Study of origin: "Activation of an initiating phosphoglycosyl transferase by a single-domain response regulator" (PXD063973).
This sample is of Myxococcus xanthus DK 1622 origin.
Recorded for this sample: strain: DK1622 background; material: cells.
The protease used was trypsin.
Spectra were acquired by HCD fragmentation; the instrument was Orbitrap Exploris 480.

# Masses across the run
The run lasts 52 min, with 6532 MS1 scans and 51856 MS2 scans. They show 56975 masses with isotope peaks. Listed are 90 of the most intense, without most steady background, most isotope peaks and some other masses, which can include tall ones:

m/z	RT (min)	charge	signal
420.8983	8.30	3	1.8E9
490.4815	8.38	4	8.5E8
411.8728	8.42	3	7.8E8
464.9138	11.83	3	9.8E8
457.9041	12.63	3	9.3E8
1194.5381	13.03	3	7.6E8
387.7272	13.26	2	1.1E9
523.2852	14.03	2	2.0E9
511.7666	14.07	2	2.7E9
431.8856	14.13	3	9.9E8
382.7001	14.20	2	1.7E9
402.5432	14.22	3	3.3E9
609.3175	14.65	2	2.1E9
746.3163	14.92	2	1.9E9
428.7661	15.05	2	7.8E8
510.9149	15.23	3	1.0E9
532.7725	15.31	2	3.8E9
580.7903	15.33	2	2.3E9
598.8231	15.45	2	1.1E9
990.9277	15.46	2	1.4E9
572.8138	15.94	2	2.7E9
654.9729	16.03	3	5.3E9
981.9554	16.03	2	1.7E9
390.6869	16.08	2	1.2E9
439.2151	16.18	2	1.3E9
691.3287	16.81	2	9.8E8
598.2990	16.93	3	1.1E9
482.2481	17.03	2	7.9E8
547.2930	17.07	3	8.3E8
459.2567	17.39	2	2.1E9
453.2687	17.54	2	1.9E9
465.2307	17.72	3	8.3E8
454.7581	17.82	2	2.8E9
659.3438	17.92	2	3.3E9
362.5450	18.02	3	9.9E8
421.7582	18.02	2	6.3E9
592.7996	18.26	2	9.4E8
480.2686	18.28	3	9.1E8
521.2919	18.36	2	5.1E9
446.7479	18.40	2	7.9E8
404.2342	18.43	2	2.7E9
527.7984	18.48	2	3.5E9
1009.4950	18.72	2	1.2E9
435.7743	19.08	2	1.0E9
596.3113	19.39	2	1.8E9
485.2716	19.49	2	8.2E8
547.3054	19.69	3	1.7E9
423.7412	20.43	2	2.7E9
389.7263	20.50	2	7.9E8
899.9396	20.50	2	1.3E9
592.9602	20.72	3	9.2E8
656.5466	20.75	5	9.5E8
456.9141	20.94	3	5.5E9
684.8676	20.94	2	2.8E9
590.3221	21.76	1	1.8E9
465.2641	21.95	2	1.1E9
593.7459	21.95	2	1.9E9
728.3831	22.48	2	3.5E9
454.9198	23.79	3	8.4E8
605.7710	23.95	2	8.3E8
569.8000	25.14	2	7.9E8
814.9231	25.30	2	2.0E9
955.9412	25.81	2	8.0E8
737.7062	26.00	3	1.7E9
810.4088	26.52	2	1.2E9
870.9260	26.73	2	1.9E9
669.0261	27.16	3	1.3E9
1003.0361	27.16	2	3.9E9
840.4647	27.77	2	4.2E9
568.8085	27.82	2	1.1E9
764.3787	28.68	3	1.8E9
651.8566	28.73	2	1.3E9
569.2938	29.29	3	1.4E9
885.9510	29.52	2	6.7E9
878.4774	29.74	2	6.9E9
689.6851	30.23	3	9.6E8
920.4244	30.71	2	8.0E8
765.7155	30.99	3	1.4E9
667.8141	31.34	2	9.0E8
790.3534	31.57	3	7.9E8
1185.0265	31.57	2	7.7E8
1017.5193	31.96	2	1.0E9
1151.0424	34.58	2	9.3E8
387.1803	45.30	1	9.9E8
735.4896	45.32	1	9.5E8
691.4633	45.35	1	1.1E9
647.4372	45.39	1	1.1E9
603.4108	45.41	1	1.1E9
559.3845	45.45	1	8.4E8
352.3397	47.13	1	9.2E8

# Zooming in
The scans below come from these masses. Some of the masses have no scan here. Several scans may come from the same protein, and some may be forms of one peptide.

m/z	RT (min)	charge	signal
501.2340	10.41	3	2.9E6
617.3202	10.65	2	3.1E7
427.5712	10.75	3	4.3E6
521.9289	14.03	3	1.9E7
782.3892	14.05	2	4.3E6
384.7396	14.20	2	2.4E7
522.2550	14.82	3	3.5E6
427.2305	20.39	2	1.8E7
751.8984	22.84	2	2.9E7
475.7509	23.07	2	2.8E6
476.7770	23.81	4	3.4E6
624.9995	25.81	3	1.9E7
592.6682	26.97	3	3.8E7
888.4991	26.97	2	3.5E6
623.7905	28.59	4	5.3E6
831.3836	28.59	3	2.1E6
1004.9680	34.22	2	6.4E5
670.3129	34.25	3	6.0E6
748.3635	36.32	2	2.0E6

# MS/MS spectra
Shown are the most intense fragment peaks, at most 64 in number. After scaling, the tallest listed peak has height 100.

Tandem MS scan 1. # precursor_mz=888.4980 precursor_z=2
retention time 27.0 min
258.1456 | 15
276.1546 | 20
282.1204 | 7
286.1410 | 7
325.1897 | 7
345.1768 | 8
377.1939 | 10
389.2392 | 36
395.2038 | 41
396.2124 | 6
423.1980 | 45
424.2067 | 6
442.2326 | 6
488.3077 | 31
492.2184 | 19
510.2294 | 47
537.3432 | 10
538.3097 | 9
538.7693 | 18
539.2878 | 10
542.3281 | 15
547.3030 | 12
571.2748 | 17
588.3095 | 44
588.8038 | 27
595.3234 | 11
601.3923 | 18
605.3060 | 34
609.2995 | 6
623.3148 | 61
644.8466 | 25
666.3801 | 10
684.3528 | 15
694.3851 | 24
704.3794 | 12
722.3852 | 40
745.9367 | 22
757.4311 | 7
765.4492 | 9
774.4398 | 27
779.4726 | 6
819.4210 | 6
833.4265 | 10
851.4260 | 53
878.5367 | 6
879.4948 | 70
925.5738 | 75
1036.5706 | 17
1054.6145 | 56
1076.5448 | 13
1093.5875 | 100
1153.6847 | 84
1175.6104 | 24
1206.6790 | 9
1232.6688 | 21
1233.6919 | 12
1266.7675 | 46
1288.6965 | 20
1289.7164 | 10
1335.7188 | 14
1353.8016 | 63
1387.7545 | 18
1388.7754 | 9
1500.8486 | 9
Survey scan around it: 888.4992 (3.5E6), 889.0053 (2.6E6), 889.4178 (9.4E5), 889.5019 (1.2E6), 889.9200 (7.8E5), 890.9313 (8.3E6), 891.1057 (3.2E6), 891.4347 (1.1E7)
Peak assignments: 258.15 a3+, 276.15 y2+, 282.12 internal-GHS, 286.14 b3+, 325.19 internal-PQV, 389.24 y3+, 395.20 a4+, 423.20 b4+, 488.31 y4+, 492.22 b5-H2O+, 510.23 b5+, 537.34 internal-PQVIV, 538.77 b10++, 588.31 b11++, 595.32 a6+, 601.39 y5+, 605.31 b6-H2O+, 623.31 b6+, 644.85 b12++, 694.39 b13++, 704.38 b7-H2O+, 722.39 b7+, 745.94 y13++, 765.45 y14-H2O++, 774.44 y14++, 833.43 b8-H2O+, 851.43 b8+, 879.49 precursor-H2O++, 925.57 y8+, 1054.61 y9+, 1076.54 b10+, 1153.68 y10+, 1175.61 b11+, 1266.77 y11+, 1288.70 b12+, 1353.80 y12+, 1387.75 b13+, 1500.85 b14+
Call: LDGHSIVEPQVIVLEK
Confidence in the match: 99%
Alternatives: none found

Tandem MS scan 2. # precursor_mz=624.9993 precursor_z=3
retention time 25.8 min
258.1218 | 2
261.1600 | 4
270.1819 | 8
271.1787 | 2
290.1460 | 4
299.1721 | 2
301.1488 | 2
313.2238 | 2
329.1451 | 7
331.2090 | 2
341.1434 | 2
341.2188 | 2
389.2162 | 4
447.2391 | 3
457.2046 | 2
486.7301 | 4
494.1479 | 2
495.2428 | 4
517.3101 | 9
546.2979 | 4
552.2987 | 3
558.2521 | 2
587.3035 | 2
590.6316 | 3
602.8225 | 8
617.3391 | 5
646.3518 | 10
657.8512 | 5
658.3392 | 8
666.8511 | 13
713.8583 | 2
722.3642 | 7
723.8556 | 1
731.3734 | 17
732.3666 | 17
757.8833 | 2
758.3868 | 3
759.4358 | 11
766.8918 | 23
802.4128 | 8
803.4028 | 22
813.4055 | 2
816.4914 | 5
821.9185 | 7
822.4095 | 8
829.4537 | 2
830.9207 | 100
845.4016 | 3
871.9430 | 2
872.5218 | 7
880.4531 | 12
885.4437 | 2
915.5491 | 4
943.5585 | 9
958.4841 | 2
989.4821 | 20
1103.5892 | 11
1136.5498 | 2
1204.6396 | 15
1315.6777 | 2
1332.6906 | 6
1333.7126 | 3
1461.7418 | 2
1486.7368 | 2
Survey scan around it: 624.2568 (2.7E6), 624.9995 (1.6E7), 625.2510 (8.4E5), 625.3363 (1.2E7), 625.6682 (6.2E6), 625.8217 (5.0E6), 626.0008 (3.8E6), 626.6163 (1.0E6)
Peak assignments: 270.18 b3+, 290.15 y2+, 299.17 internal-VGAA, 313.22 a4+, 329.15 internal-AEQ, 341.22 b4+, 389.22 y3+, 517.31 y4+, 552.30 y9++, 587.30 y16+++, 602.82 y10++, 646.35 y5+, 657.85 y11-H2O++, 658.34 y11-NH3++, 666.85 y11++, 722.36 y12-H2O++, 731.37 y12++, 757.88 y13-H2O++, 758.39 y13-H2O++ 13C, 759.44 y6+, 766.89 y13++, 802.41 y14++, 821.92 y15-H2O++, 822.41 y15-NH3++, 830.92 y15++, 871.94 y16-NH3++, 872.52 y7+, 880.45 y16++, 943.56 y8+, 1103.59 y9+, 1204.64 y10+, 1315.68 y11-NH3+, 1332.69 y11+, 1461.74 y12+
Call: LVGAAEQTC(+57.02)ALLEKVDR
Confidence in the match: 99%
Alternatives: none found
Likely co-fragmented peptide: LFWADASQGVR (2+, m/z 625.32): 261.16 b2+, 331.21 y3+, 447.24 b3+, 546.30 y5+, 617.34 y6+, 732.37 y7+, 803.40 y8+, 989.48 y9+, 1136.55 y10+

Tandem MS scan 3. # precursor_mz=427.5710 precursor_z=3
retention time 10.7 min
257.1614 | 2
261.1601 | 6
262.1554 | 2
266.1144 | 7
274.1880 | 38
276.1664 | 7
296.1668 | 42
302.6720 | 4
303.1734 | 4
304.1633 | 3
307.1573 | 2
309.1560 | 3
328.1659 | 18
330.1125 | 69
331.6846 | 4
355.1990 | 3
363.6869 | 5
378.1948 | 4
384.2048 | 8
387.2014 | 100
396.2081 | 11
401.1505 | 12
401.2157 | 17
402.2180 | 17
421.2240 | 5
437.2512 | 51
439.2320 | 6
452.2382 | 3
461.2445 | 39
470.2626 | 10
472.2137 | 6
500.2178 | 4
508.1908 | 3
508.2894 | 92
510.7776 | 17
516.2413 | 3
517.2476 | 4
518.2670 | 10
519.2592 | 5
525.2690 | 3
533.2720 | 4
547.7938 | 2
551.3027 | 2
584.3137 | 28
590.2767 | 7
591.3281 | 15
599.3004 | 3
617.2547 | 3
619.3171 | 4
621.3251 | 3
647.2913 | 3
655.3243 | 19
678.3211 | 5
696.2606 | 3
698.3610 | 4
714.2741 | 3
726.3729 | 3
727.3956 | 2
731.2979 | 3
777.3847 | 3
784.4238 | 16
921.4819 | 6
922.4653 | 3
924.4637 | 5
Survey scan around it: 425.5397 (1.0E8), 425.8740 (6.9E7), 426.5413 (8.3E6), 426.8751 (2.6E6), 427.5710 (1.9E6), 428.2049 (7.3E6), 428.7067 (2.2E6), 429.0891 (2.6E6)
Peak assignments: 261.16 b2+, 355.20 y3-H2O+, 384.20 y7-NH3++, 452.24 y8-H2O++, 461.24 y8++, 470.26 y4+, 510.78 y9++, 584.31 y10++, 599.30 y5+, 727.40 y6+, 784.42 y7+, 921.48 y8+
Call: LFVHGKEPEPK
Confidence in the match: 99%
Alternatives: none found

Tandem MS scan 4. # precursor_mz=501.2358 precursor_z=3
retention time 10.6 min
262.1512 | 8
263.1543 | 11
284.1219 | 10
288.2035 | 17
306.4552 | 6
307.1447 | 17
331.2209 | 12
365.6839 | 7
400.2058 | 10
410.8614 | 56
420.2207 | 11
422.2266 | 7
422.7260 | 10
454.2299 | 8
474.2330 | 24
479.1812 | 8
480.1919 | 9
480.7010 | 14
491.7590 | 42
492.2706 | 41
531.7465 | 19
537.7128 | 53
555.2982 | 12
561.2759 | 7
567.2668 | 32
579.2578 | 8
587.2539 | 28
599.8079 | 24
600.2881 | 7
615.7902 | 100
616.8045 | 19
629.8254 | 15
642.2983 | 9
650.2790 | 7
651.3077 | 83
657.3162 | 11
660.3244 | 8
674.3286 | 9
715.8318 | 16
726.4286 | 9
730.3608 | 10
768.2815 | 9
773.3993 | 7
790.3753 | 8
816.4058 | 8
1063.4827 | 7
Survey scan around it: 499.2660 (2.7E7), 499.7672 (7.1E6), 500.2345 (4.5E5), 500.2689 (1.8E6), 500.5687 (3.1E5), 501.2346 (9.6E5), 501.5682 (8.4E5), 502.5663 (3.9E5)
Peak assignments: 331.22 y2+, 410.86 y11+++, 454.23 internal-PADVA, 474.23 y8++, 531.75 y9++, 561.28 y4+, 567.27 y10++, 615.79 y11++, 642.30 y12-H2O++, 651.31 y12++, 715.83 y13++
Call: AEAPADVASEDDRR
Confidence in the match: 99%
Alternatives: none found

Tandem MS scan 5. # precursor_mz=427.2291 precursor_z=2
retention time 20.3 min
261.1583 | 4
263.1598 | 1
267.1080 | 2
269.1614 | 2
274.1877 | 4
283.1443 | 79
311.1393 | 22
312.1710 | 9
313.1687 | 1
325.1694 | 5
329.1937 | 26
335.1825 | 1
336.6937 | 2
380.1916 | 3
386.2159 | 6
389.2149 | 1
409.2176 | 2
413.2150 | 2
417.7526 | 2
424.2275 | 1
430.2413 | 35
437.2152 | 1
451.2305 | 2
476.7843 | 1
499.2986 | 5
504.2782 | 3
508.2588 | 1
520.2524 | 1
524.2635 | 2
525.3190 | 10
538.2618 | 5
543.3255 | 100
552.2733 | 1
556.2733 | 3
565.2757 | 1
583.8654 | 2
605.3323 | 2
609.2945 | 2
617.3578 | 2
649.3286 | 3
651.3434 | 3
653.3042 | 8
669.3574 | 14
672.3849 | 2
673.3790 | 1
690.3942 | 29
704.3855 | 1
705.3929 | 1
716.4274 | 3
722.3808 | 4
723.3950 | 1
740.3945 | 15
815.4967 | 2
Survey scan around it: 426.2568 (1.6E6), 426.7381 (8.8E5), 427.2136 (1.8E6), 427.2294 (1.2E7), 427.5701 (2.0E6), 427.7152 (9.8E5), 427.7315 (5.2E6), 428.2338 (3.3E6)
Peak assignments: 261.16 internal-FL, 263.16 y5-H2O++, 283.14 a2+, 311.14 b2+, 312.17 y3-NH3+, 329.19 y3+, 336.69 y6-H2O++, 413.22 y4-NH3+, 424.23 b3+, 430.24 y4+, 525.32 y5-H2O+, 543.33 y5+, 672.38 y6-H2O+, 690.39 y6+
Call: YFLTPGR
Confidence in the match: 85%
Alternatives: none of these, probability 15%
Likely co-fragmented peptide: AGEAHVVLSLER (3+, m/z 427.57): 504.28 y4+, 565.28 b6+, 617.36 y5+, 716.43 y6+, 815.50 y7+

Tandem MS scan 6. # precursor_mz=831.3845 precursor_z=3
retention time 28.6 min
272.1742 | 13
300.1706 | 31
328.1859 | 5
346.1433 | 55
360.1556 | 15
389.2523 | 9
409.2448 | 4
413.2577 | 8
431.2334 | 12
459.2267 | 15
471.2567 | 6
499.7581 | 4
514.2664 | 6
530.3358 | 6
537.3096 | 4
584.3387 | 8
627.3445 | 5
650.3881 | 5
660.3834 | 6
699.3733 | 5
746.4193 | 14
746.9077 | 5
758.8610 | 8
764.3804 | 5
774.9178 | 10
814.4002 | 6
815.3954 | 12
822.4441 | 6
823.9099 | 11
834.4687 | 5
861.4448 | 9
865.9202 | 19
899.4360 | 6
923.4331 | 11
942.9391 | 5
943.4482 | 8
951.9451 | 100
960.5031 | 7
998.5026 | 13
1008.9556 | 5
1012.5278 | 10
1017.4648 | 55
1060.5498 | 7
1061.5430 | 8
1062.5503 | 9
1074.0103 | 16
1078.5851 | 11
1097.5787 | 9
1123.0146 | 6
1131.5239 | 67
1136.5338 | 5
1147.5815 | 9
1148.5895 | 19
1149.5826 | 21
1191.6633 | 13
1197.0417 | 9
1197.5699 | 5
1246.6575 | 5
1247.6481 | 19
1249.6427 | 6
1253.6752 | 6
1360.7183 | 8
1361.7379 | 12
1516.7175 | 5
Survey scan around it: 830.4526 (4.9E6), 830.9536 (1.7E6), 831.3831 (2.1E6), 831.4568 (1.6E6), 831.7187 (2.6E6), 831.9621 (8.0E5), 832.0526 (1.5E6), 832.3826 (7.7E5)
Peak assignments: 346.14 b3+, 389.25 y3+, 431.23 y7++, 459.23 b4+, 499.76 y8++, 746.42 y6+, 758.86 y12++, 815.40 y13++, 861.44 y7+, 865.92 y14++, 923.43 y15++, 942.94 y16-H2O++, 943.45 y16-H2O++ 13C, 951.95 y16++, 998.50 y8+, 1008.96 y17-NH3++, 1017.46 y17++, 1074.01 y18++, 1097.58 y9+, 1123.01 y19-NH3++, 1131.52 y19++, 1197.04 y20++, 1516.72 y12+
Call: VMDLMGDTLC(+57.02)C(+57.02)VVHDKNDLTR
Confidence in the match: 99%
Alternatives: none found
Likely co-fragmented peptide: IGGDKLDEAIIQYVK (2+, m/z 831.46): 409.24 y3+, 471.26 b5+, 584.34 b6+, 650.39 y5+, 699.37 b7+, 1012.53 b10+, 1078.59 y9+, 1191.66 y10+, 1253.68 b12+

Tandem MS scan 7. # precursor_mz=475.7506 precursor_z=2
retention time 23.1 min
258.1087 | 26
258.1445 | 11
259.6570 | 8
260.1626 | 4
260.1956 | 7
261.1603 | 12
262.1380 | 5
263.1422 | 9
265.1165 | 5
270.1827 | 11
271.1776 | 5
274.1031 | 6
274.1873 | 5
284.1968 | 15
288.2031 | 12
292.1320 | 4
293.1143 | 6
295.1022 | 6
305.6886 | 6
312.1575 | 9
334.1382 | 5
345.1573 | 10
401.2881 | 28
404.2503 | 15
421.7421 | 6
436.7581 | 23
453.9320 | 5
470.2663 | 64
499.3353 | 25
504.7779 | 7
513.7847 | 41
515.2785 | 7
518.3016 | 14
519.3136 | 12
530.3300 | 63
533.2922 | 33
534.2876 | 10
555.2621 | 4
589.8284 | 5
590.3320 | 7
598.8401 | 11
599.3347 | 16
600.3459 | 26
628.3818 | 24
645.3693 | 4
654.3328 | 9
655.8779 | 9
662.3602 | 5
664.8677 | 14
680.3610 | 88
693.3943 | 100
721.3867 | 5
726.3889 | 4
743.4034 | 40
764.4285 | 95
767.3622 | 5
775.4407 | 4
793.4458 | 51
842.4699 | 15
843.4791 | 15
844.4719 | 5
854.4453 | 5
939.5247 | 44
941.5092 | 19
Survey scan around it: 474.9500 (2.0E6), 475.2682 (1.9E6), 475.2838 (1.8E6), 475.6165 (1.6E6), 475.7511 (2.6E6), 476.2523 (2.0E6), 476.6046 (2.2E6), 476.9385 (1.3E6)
Peak assignments: 258.11 b3+, 271.18 y2-NH3+, 288.20 y2+, 401.29 y3+, 530.33 y4+, 693.39 y5+, 764.43 y6+
Call: DAAYELLR
Confidence in the match: 99%
Alternatives: none found

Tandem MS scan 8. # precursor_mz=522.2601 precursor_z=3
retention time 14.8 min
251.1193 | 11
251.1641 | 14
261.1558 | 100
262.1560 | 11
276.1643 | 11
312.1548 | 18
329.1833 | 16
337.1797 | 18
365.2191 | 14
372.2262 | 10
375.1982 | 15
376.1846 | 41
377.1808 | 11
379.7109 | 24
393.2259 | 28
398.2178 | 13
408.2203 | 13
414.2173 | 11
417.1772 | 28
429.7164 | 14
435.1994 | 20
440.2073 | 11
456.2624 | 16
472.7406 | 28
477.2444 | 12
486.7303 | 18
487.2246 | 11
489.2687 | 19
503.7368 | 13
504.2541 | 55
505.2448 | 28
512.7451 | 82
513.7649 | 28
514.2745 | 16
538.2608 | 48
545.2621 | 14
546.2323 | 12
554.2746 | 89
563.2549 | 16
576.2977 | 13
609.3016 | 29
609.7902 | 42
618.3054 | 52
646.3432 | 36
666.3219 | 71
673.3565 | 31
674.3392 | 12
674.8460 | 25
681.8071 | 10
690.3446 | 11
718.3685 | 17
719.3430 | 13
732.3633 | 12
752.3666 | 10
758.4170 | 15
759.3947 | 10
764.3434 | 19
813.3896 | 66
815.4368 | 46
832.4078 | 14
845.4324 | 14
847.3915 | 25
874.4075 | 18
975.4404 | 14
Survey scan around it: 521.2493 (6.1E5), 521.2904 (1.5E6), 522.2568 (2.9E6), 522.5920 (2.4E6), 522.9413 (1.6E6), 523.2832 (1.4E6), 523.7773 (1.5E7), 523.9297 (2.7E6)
Peak assignments: 261.16 y2+, 312.15 b3-H2O+, 329.18 internal-SLQ, 337.18 y6++, 376.18 y3+, 435.20 internal-YRD, 440.21 b4-H2O+, 472.74 y8++, 486.73 b8-NH3++, 489.27 y4+, 545.26 y9-H2O++, 554.27 y9++, 563.25 internal-QYRD, 576.30 y5+, 609.30 y10-H2O++, 609.79 y10-NH3++, 618.31 y10++, 666.32 y11-NH3++, 673.36 y6+, 674.85 y11++, 718.37 y12++, 874.41 b7-H2O+
Call: ESLQYRDPSIN(+0.98)NK
Confidence in the match: 95%
Alternatives: none found

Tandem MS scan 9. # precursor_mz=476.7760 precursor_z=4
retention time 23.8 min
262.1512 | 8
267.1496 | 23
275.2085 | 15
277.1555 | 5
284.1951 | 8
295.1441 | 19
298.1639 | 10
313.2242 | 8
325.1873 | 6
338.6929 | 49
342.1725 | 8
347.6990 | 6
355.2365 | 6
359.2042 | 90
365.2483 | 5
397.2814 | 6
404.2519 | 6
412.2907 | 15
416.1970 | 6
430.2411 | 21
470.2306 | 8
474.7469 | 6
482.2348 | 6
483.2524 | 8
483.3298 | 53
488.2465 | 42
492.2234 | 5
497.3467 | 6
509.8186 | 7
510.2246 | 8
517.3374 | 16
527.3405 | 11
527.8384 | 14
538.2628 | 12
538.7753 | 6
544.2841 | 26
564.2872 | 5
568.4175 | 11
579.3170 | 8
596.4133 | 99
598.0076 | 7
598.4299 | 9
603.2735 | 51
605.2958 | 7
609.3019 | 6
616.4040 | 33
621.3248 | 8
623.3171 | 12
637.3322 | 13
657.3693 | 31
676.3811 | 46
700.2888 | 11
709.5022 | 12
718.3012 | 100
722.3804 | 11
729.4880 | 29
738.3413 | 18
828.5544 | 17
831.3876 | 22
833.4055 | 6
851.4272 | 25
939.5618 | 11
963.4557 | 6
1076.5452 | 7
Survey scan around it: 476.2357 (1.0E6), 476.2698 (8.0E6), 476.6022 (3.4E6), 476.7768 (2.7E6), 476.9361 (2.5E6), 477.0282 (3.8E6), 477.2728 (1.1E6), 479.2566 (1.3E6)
Against scan 1, this peptide measures about 128.09 Da heavier. Shared peaks include that scan's b5+, b6+, b7+, b8+, b10+ and b10++. Shifted by that mass: scan 1's y2+ to 404.25 (y3+ here), y3+ to 517.34 (y4+ here), y4+ to 616.40 (y5+ here), y5+ to 729.49 (y6+ here).
Peak assignments: 275.21 y2+, 365.25 y6++, 404.25 y3+, 474.75 b9++, 482.23 a5+, 492.22 b5-H2O+, 510.22 b5+, 517.34 y4+, 527.34 y9++, 527.84 y9++ 13C, 538.78 b10++, 616.40 y5+, 623.32 b6+, 722.38 b7+, 729.49 y6+, 828.55 y7+, 833.41 b8-H2O+, 851.43 b8+, 1076.55 b10+
Call: LDGHSIVEPQVIVLEKK
Confidence in the match: 99%
Alternatives: none found

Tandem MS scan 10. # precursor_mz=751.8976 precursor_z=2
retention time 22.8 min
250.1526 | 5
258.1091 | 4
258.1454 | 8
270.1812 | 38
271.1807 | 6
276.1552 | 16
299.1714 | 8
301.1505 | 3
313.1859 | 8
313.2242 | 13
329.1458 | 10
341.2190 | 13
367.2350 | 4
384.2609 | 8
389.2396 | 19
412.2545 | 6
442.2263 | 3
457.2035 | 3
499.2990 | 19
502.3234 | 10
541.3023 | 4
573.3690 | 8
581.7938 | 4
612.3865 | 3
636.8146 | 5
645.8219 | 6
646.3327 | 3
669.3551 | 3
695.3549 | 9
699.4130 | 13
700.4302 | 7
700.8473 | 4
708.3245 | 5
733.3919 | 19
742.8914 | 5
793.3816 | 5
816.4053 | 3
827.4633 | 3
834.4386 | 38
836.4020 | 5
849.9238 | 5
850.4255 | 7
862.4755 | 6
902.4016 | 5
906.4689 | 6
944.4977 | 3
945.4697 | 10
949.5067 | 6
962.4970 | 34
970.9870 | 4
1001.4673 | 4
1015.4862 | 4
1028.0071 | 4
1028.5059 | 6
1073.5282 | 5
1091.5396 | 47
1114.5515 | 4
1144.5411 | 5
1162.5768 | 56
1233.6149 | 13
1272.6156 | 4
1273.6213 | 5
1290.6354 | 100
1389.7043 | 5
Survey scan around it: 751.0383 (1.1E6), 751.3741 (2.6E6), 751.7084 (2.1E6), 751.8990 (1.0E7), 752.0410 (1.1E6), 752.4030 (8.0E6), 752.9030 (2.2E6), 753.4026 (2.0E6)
Against scan 2, this peptide measures about 370.20 Da lighter. Shared peaks include scan 2's b3+ and b4+. Shifted by that mass: that scan's y5+ to 276.16 (y2+ here), y6+ to 389.24 (y3+ here), y7+ to 502.32 (y4+ here), y9+ to 733.39 (y6+ here), y10+ to 834.44 (y7+ here).
Peak assignments: 258.11 internal-EQ, 258.15 y2-H2O+, 270.18 b3+, 276.16 y2+, 299.17 internal-VGAA, 313.22 a4+, 329.15 internal-AEQ, 341.22 b4+, 384.26 a5+, 389.24 y3+, 412.25 b5+, 502.32 y4+, 541.30 b6+, 581.79 y10++, 636.81 y12-H2O++, 645.82 y12++, 669.36 b7+, 695.35 y13++, 733.39 y6+, 742.89 precursor-H2O++, 834.44 y7+, 945.47 y8-NH3+, 962.50 y8+, 1001.47 b10+, 1073.53 y9-H2O+, 1091.54 y9+, 1114.55 b11+, 1162.58 y10+, 1233.61 y11+, 1272.62 y12-H2O+, 1273.62 y12-H2O+ 13C, 1290.64 y12+, 1389.70 y13+
Call: LVGAAEQTC(+57.02)ALLEK
Confidence in the match: 99%
Alternatives: none found
Likely co-fragmented peptide: KQIDTLQEC(+57.02)DASYSLPGVAR (3+, m/z 751.04): 499.30 y5+, 612.39 y6+, 699.41 y7+, 827.46 b7+, 862.48 y8+, 949.51 y9+

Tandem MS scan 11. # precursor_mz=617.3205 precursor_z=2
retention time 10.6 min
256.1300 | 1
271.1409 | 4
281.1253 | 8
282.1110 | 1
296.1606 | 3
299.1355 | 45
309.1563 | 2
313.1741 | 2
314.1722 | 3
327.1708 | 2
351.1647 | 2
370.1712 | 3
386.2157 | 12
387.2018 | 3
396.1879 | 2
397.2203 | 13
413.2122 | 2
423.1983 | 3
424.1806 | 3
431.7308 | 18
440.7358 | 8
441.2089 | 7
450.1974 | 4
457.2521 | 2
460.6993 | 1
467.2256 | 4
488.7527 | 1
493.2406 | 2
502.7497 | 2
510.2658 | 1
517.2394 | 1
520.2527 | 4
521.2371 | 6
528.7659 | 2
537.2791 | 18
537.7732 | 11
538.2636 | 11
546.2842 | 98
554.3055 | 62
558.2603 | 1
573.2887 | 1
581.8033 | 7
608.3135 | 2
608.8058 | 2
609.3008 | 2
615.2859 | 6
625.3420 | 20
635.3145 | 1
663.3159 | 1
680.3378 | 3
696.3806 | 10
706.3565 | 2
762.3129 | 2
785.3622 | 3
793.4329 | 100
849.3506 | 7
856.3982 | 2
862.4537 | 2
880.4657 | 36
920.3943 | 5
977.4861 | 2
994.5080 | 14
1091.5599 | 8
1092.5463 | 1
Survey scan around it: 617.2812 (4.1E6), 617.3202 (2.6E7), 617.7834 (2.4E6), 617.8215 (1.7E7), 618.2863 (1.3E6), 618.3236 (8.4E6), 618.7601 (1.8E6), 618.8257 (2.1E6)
Peak assignments: 256.13 internal-SPA, 281.13 internal-PNS-H2O, 299.14 internal-PNS, 313.17 y7++, 370.17 b4+, 386.22 y4+, 396.19 internal-PNSP, 450.20 b5-NH3+, 457.25 y5+, 467.23 b5+, 510.27 a6+, 520.25 b6-H2O+, 521.24 b6-NH3+, 537.28 y6-NH3+, 538.26 b6+, 554.31 y6+, 573.29 y13-NH3++, 581.80 y13++, 608.31 precursor-H2O++, 608.81 precursor-NH3++, 609.30 b7+, 625.34 y7+, 663.32 b8-NH3+, 680.34 b8+, 696.38 y8+
Call: APNSPAAAPAPGGR
Confidence in the match: 98%
Alternatives: none found

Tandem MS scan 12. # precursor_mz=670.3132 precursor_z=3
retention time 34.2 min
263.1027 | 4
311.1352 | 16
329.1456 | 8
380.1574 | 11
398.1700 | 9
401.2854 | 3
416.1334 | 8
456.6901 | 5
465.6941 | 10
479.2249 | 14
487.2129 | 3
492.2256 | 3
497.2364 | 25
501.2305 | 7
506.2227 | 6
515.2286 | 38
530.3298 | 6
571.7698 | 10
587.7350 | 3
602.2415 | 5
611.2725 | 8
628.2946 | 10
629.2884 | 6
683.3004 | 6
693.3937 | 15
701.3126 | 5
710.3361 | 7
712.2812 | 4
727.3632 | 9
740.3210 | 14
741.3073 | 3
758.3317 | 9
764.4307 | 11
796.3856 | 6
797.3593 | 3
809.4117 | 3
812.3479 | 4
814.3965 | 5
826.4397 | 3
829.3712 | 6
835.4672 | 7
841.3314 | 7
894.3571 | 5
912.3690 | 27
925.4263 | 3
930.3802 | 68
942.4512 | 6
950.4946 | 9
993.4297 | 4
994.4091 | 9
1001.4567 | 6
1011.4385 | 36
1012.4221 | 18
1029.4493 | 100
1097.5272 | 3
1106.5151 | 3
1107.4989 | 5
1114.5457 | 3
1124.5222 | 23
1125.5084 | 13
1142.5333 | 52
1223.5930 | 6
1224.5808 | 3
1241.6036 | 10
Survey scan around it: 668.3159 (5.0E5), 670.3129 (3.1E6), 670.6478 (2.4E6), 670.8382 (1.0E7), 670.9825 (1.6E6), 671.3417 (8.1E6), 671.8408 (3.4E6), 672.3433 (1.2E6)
Relative to scan 7, the neutral mass is about 1058.43 Da heavier. Shared peaks include scan 7's y3+, y4+, y5+ and y6+.
Peak assignments: 401.29 y3+, 456.69 b9++, 530.33 y4+, 587.74 b11++, 693.39 y5+, 764.43 y6+, 835.47 y7+, 841.33 b8+, 894.36 b9-H2O+, 912.37 b9+, 950.49 y8+
Call: SDSHGDLEAFDAAYELLR
Confidence in the match: 90%
Alternatives: none found

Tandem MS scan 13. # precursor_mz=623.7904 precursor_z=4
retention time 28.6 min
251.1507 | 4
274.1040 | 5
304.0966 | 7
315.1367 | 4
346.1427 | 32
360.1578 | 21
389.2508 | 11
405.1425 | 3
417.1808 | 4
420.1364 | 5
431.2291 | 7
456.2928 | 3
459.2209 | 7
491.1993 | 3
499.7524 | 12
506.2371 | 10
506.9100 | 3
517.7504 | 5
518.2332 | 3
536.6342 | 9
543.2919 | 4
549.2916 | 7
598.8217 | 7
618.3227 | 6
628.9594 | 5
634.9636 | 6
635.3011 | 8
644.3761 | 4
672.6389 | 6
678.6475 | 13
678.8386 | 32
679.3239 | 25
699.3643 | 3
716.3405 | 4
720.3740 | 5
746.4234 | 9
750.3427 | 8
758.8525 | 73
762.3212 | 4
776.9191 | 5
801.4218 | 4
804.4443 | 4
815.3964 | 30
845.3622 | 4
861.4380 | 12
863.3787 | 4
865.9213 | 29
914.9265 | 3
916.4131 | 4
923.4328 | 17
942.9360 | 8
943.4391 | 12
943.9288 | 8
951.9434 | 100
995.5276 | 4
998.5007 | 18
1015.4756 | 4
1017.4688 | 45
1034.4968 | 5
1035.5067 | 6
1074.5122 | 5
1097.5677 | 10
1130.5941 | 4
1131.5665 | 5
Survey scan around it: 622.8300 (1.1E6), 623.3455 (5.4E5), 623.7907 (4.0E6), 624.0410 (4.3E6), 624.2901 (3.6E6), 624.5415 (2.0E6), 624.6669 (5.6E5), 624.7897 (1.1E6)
Same neutral mass as scan 6, in a different charge state and at about the same time. The peaks in common include that scan's y8++, y9+, y12++, y13++, y14++, y15++, y16++ and y17++.
Peak assignments: 274.10 internal-GDT, 304.10 internal-MGD, 346.14 b3+, 360.16 internal-MDL, 389.25 y3+, 405.14 internal-MGDT, 417.18 internal-DLMG, 420.14 internal-C(+57.02)C(+57.02)V, 431.23 y7++, 459.22 b4+, 491.20 internal-MDLM, 499.75 y8++, 506.24 y12+++, 549.29 y9++, 598.82 y10++, 618.32 y5+, 634.96 y16+++, 635.30 y16+++ 13C, 678.65 y17+++, 678.84 y11++, 716.34 y18+++, 746.42 y6+, 750.34 y12-NH3++, 758.85 y12++, 762.32 b7+, 815.40 y13++, 845.36 b8-H2O+, 861.44 y7+, 865.92 y14++, 914.93 y15-NH3++, 923.43 y15++, 942.94 y16-H2O++, 943.44 y16-NH3++, 951.94 y16++, 998.50 y8+, 1017.47 y17++, 1097.57 y9+
Call: VMDLMGDTLC(+57.02)C(+57.02)VVHDKNDLTR
Confidence in the match: 99%
Alternatives: none found

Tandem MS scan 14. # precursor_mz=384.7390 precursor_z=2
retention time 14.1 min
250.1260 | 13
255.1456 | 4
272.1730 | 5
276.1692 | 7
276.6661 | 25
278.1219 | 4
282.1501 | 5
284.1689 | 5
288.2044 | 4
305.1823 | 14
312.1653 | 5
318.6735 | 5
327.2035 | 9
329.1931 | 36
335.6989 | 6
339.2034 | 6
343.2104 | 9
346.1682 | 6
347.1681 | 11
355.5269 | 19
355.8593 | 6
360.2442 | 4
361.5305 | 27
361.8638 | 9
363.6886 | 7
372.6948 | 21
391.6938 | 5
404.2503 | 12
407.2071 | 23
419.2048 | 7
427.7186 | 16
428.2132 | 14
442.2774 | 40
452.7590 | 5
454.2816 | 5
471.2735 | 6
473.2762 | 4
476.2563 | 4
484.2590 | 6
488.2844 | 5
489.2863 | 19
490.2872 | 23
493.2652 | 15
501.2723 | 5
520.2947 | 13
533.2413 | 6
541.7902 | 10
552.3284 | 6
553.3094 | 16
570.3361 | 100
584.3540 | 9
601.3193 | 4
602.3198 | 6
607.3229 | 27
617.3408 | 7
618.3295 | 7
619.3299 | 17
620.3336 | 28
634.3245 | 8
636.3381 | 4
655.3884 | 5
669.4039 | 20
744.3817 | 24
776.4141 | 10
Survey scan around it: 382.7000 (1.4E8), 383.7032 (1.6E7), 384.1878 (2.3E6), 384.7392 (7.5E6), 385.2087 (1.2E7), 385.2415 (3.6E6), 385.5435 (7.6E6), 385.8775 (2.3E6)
Peak assignments: 255.15 y2-NH3+, 272.17 y2+, 312.17 y3-NH3+, 327.20 b3+, 329.19 y3+, 442.28 y4+, 553.31 y5-NH3+, 570.34 y5+, 669.40 y6+
Call: VVQIGPR
Confidence in the match: 99%
Alternatives: none found
Likely co-fragmented peptide: APLQHSLMTR (3+, m/z 385.21): 276.17 y2+, 407.21 y3+, 520.29 y4+, 607.32 y5+, 744.38 y6+

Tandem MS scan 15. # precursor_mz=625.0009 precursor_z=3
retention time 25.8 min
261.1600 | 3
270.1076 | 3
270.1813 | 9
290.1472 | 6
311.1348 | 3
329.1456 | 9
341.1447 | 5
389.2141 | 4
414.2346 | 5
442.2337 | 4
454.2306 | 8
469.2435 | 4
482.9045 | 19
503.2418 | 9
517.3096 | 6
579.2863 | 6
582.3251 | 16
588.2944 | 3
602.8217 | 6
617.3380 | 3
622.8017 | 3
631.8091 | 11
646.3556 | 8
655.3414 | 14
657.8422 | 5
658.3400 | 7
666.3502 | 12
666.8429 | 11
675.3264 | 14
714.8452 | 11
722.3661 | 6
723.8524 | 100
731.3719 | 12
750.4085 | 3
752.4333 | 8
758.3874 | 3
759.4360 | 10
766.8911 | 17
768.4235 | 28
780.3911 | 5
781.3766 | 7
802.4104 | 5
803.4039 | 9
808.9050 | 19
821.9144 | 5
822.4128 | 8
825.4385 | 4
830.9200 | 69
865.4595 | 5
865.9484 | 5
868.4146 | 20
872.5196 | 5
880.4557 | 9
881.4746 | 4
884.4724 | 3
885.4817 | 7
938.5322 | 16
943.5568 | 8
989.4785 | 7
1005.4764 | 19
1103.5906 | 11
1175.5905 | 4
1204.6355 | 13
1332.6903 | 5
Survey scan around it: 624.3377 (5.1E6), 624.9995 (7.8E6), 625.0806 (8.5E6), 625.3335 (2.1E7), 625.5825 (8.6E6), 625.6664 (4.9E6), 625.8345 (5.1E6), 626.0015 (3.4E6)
The same precursor as scan 2 and at about the same time. Shared peaks include that scan's y10+, y10++, y11+, y12++, y13++, y14++, y15++ and y16++.
Peak assignments: 270.18 b3+, 290.15 y2+, 311.13 internal-AEQ-H2O, 329.15 internal-AEQ, 389.21 y3+, 517.31 y4+, 602.82 y10++, 646.36 y5+, 657.84 y11-H2O++, 658.34 y11-NH3++, 722.37 y12-H2O++, 731.37 y12++, 759.44 y6+, 766.89 y13++, 802.41 y14++, 821.91 y15-H2O++, 822.41 y15-NH3++, 830.92 y15++, 872.52 y7+, 880.46 y16++, 943.56 y8+, 1103.59 y9+, 1204.64 y10+, 1332.69 y11+
Call: LVGAAEQTC(+57.02)ALLEKVDR
Confidence in the match: 99%
Alternatives: none found

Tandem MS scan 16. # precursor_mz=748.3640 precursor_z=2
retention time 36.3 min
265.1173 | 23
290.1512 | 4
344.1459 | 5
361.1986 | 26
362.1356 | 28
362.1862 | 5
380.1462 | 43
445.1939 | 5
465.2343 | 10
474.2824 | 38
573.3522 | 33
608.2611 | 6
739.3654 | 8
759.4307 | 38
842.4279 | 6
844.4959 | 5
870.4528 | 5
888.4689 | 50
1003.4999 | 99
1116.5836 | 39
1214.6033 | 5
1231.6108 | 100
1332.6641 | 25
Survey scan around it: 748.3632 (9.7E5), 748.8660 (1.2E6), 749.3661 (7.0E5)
Peak assignments: 265.12 b2+, 344.15 internal-DLD, 361.20 y2+, 362.14 b3-H2O+, 380.15 b3+, 445.19 internal-TDLD, 474.28 y3+, 573.35 y4+, 608.26 b5+, 739.37 precursor-H2O++, 759.43 y5+, 888.47 y6+, 1003.50 y7+, 1116.58 y8+, 1231.61 y9+, 1332.66 y10+
Call: YTDLDEWVLWR
Confidence in the match: 99%
Alternatives: none found

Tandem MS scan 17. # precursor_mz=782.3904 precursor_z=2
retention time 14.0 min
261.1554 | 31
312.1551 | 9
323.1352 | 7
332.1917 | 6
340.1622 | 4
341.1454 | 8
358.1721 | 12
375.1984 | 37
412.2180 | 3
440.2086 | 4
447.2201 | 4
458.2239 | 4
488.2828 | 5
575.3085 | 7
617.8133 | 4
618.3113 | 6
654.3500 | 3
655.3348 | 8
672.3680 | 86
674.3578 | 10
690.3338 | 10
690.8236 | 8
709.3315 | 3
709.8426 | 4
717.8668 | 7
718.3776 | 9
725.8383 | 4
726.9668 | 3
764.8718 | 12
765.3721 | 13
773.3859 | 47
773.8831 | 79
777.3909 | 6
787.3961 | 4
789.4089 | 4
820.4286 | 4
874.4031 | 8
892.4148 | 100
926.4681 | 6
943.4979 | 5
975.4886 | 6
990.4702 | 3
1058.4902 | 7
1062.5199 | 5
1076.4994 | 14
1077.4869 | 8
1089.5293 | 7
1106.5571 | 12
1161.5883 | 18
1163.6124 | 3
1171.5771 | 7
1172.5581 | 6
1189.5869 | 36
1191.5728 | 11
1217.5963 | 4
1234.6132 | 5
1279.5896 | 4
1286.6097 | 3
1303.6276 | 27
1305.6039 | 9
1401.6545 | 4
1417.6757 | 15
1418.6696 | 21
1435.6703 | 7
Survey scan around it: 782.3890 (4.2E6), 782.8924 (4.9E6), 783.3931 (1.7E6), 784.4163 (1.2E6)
Relative to scan 8, this peptide measures about 0.99 Da lighter. Recurring here: that scan's y2+. Moved by the same mass, divided by the ion's charge: that scan's y3+ to 375.20, y4+ to 488.28, y5+ to 575.31, y6+ to 672.37, y10++ to 617.81.
Peak assignments: 261.16 y2+, 312.16 b3-H2O+, 358.17 y3-NH3+, 375.20 y3+, 412.22 internal-PSIN, 440.21 b4-H2O+, 458.22 b4+, 488.28 y4+, 575.31 y5+, 617.81 y10++, 654.35 y6-H2O+, 655.33 y6-NH3+, 672.37 y6+, 674.36 y11++, 709.33 b12++, 717.87 y12++, 773.39 precursor-H2O++, 773.88 precursor-NH3++, 777.39 b6+, 787.40 y7+, 874.40 b7-H2O+, 892.41 b7+, 926.47 y8-NH3+, 943.50 y8+, 1058.49 b9-H2O+, 1076.50 b9+, 1089.53 y9-NH3+, 1106.56 y9+, 1161.59 a10+, 1171.58 b10-H2O+, 1172.56 b10-NH3+, 1189.59 b10+, 1217.60 y10-NH3+, 1234.61 y10+, 1286.61 b11-NH3+, 1303.63 b11+, 1417.68 b12+, 1418.67 b12+ 13C
Call: ESLQYRDPSINNK
Confidence in the match: 99%
Alternatives: none found

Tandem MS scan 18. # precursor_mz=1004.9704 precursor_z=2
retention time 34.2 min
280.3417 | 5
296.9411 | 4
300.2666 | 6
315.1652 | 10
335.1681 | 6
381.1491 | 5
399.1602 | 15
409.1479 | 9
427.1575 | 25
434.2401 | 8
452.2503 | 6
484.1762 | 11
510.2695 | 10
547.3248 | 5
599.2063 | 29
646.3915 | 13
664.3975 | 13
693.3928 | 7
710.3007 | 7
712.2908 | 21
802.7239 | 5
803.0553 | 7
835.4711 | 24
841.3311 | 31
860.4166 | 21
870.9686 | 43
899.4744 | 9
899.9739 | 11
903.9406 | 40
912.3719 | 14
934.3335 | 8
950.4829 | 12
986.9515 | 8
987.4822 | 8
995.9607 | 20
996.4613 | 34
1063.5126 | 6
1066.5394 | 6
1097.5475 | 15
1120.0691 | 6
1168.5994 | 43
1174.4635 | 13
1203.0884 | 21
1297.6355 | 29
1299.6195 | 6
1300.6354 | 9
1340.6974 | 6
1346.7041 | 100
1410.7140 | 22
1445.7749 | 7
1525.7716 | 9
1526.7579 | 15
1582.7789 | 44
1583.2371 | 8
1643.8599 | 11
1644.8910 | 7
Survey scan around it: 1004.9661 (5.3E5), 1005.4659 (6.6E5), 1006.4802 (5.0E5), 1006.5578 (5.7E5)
The same neutral mass as scan 12, at another charge and at about the same time. Shared peaks include that scan's b8+, b9+, y5+, y7+ and y8+.
Peak assignments: 399.16 a4+, 409.15 b4-H2O+, 427.16 b4+, 484.18 b5+, 599.21 b6+, 693.39 y5+, 712.29 b7+, 835.47 y7+, 841.33 b8+, 860.42 y15++, 903.94 y16++, 912.37 b9+, 950.48 y8+, 995.96 precursor-H2O++, 996.46 precursor-NH3++, 1097.55 y9+, 1168.60 y10+, 1174.46 b11+, 1297.64 y11+, 1410.71 y12+, 1525.77 y13+, 1582.78 y14+
Call: SDSHGDLEAFDAAYELLR
Confidence in the match: 99%
Alternatives: none found

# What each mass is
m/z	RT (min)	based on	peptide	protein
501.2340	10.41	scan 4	AEAPADVASEDDRR	Calcineurin-like phosphoesterase domain-containing protein (Q1D4R2)
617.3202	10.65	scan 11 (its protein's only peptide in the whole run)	APNSPAAAPAPGGR	Thioredoxin (A0AAE6KWU0) (rests on one peptide)
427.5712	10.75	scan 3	LFVHGKEPEPK	Calcineurin-like phosphoesterase domain-containing protein (Q1D4R2)
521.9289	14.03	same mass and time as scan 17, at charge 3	ESLQYRDPSINNK	Calcineurin-like phosphoesterase domain-containing protein (Q1D4R2)
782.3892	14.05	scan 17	ESLQYRDPSINNK	Calcineurin-like phosphoesterase domain-containing protein (Q1D4R2)
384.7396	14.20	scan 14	VVQIGPR	Calcineurin-like phosphoesterase domain-containing protein (Q1D4R2)
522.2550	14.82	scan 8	ESLQYRDPSIN(+0.98)NK	Calcineurin-like phosphoesterase domain-containing protein (Q1D4R2)
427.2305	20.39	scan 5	YFLTPGR	Calcineurin-like phosphoesterase domain-containing protein (Q1D4R2)
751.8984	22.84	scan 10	LVGAAEQTC(+57.02)ALLEK	Calcineurin-like phosphoesterase domain-containing protein (Q1D4R2)
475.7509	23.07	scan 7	DAAYELLR	Calcineurin-like phosphoesterase domain-containing protein (Q1D4R2)
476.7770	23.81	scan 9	LDGHSIVEPQVIVLEKK	Calcineurin-like phosphoesterase domain-containing protein (Q1D4R2)
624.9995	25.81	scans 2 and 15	LVGAAEQTC(+57.02)ALLEKVDR	Calcineurin-like phosphoesterase domain-containing protein (Q1D4R2)
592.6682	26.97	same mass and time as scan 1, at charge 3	LDGHSIVEPQVIVLEK	Calcineurin-like phosphoesterase domain-containing protein (Q1D4R2)
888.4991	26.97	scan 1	LDGHSIVEPQVIVLEK	Calcineurin-like phosphoesterase domain-containing protein (Q1D4R2)
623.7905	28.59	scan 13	VMDLMGDTLC(+57.02)C(+57.02)VVHDKNDLTR	Calcineurin-like phosphoesterase domain-containing protein (Q1D4R2)
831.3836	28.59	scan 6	VMDLMGDTLC(+57.02)C(+57.02)VVHDKNDLTR	Calcineurin-like phosphoesterase domain-containing protein (Q1D4R2)
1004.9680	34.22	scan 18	SDSHGDLEAFDAAYELLR	Calcineurin-like phosphoesterase domain-containing protein (Q1D4R2)
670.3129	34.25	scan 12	SDSHGDLEAFDAAYELLR	Calcineurin-like phosphoesterase domain-containing protein (Q1D4R2)
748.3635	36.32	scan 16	YTDLDEWVLWR	Calcineurin-like phosphoesterase domain-containing protein (Q1D4R2)

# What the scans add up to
- Scans 1, 2, 3, 4, 5, 6, 7, 8, 9, 10, 12, 13, 14, 15, 16, 17 and 18: 13 peptides of Calcineurin-like phosphoesterase domain-containing protein (MXAN_4186, Q1D4R2). These scans cover residues 6-23, 37-47, 83-96, 109-142, 150-191 and 200-216 of its 223 residues.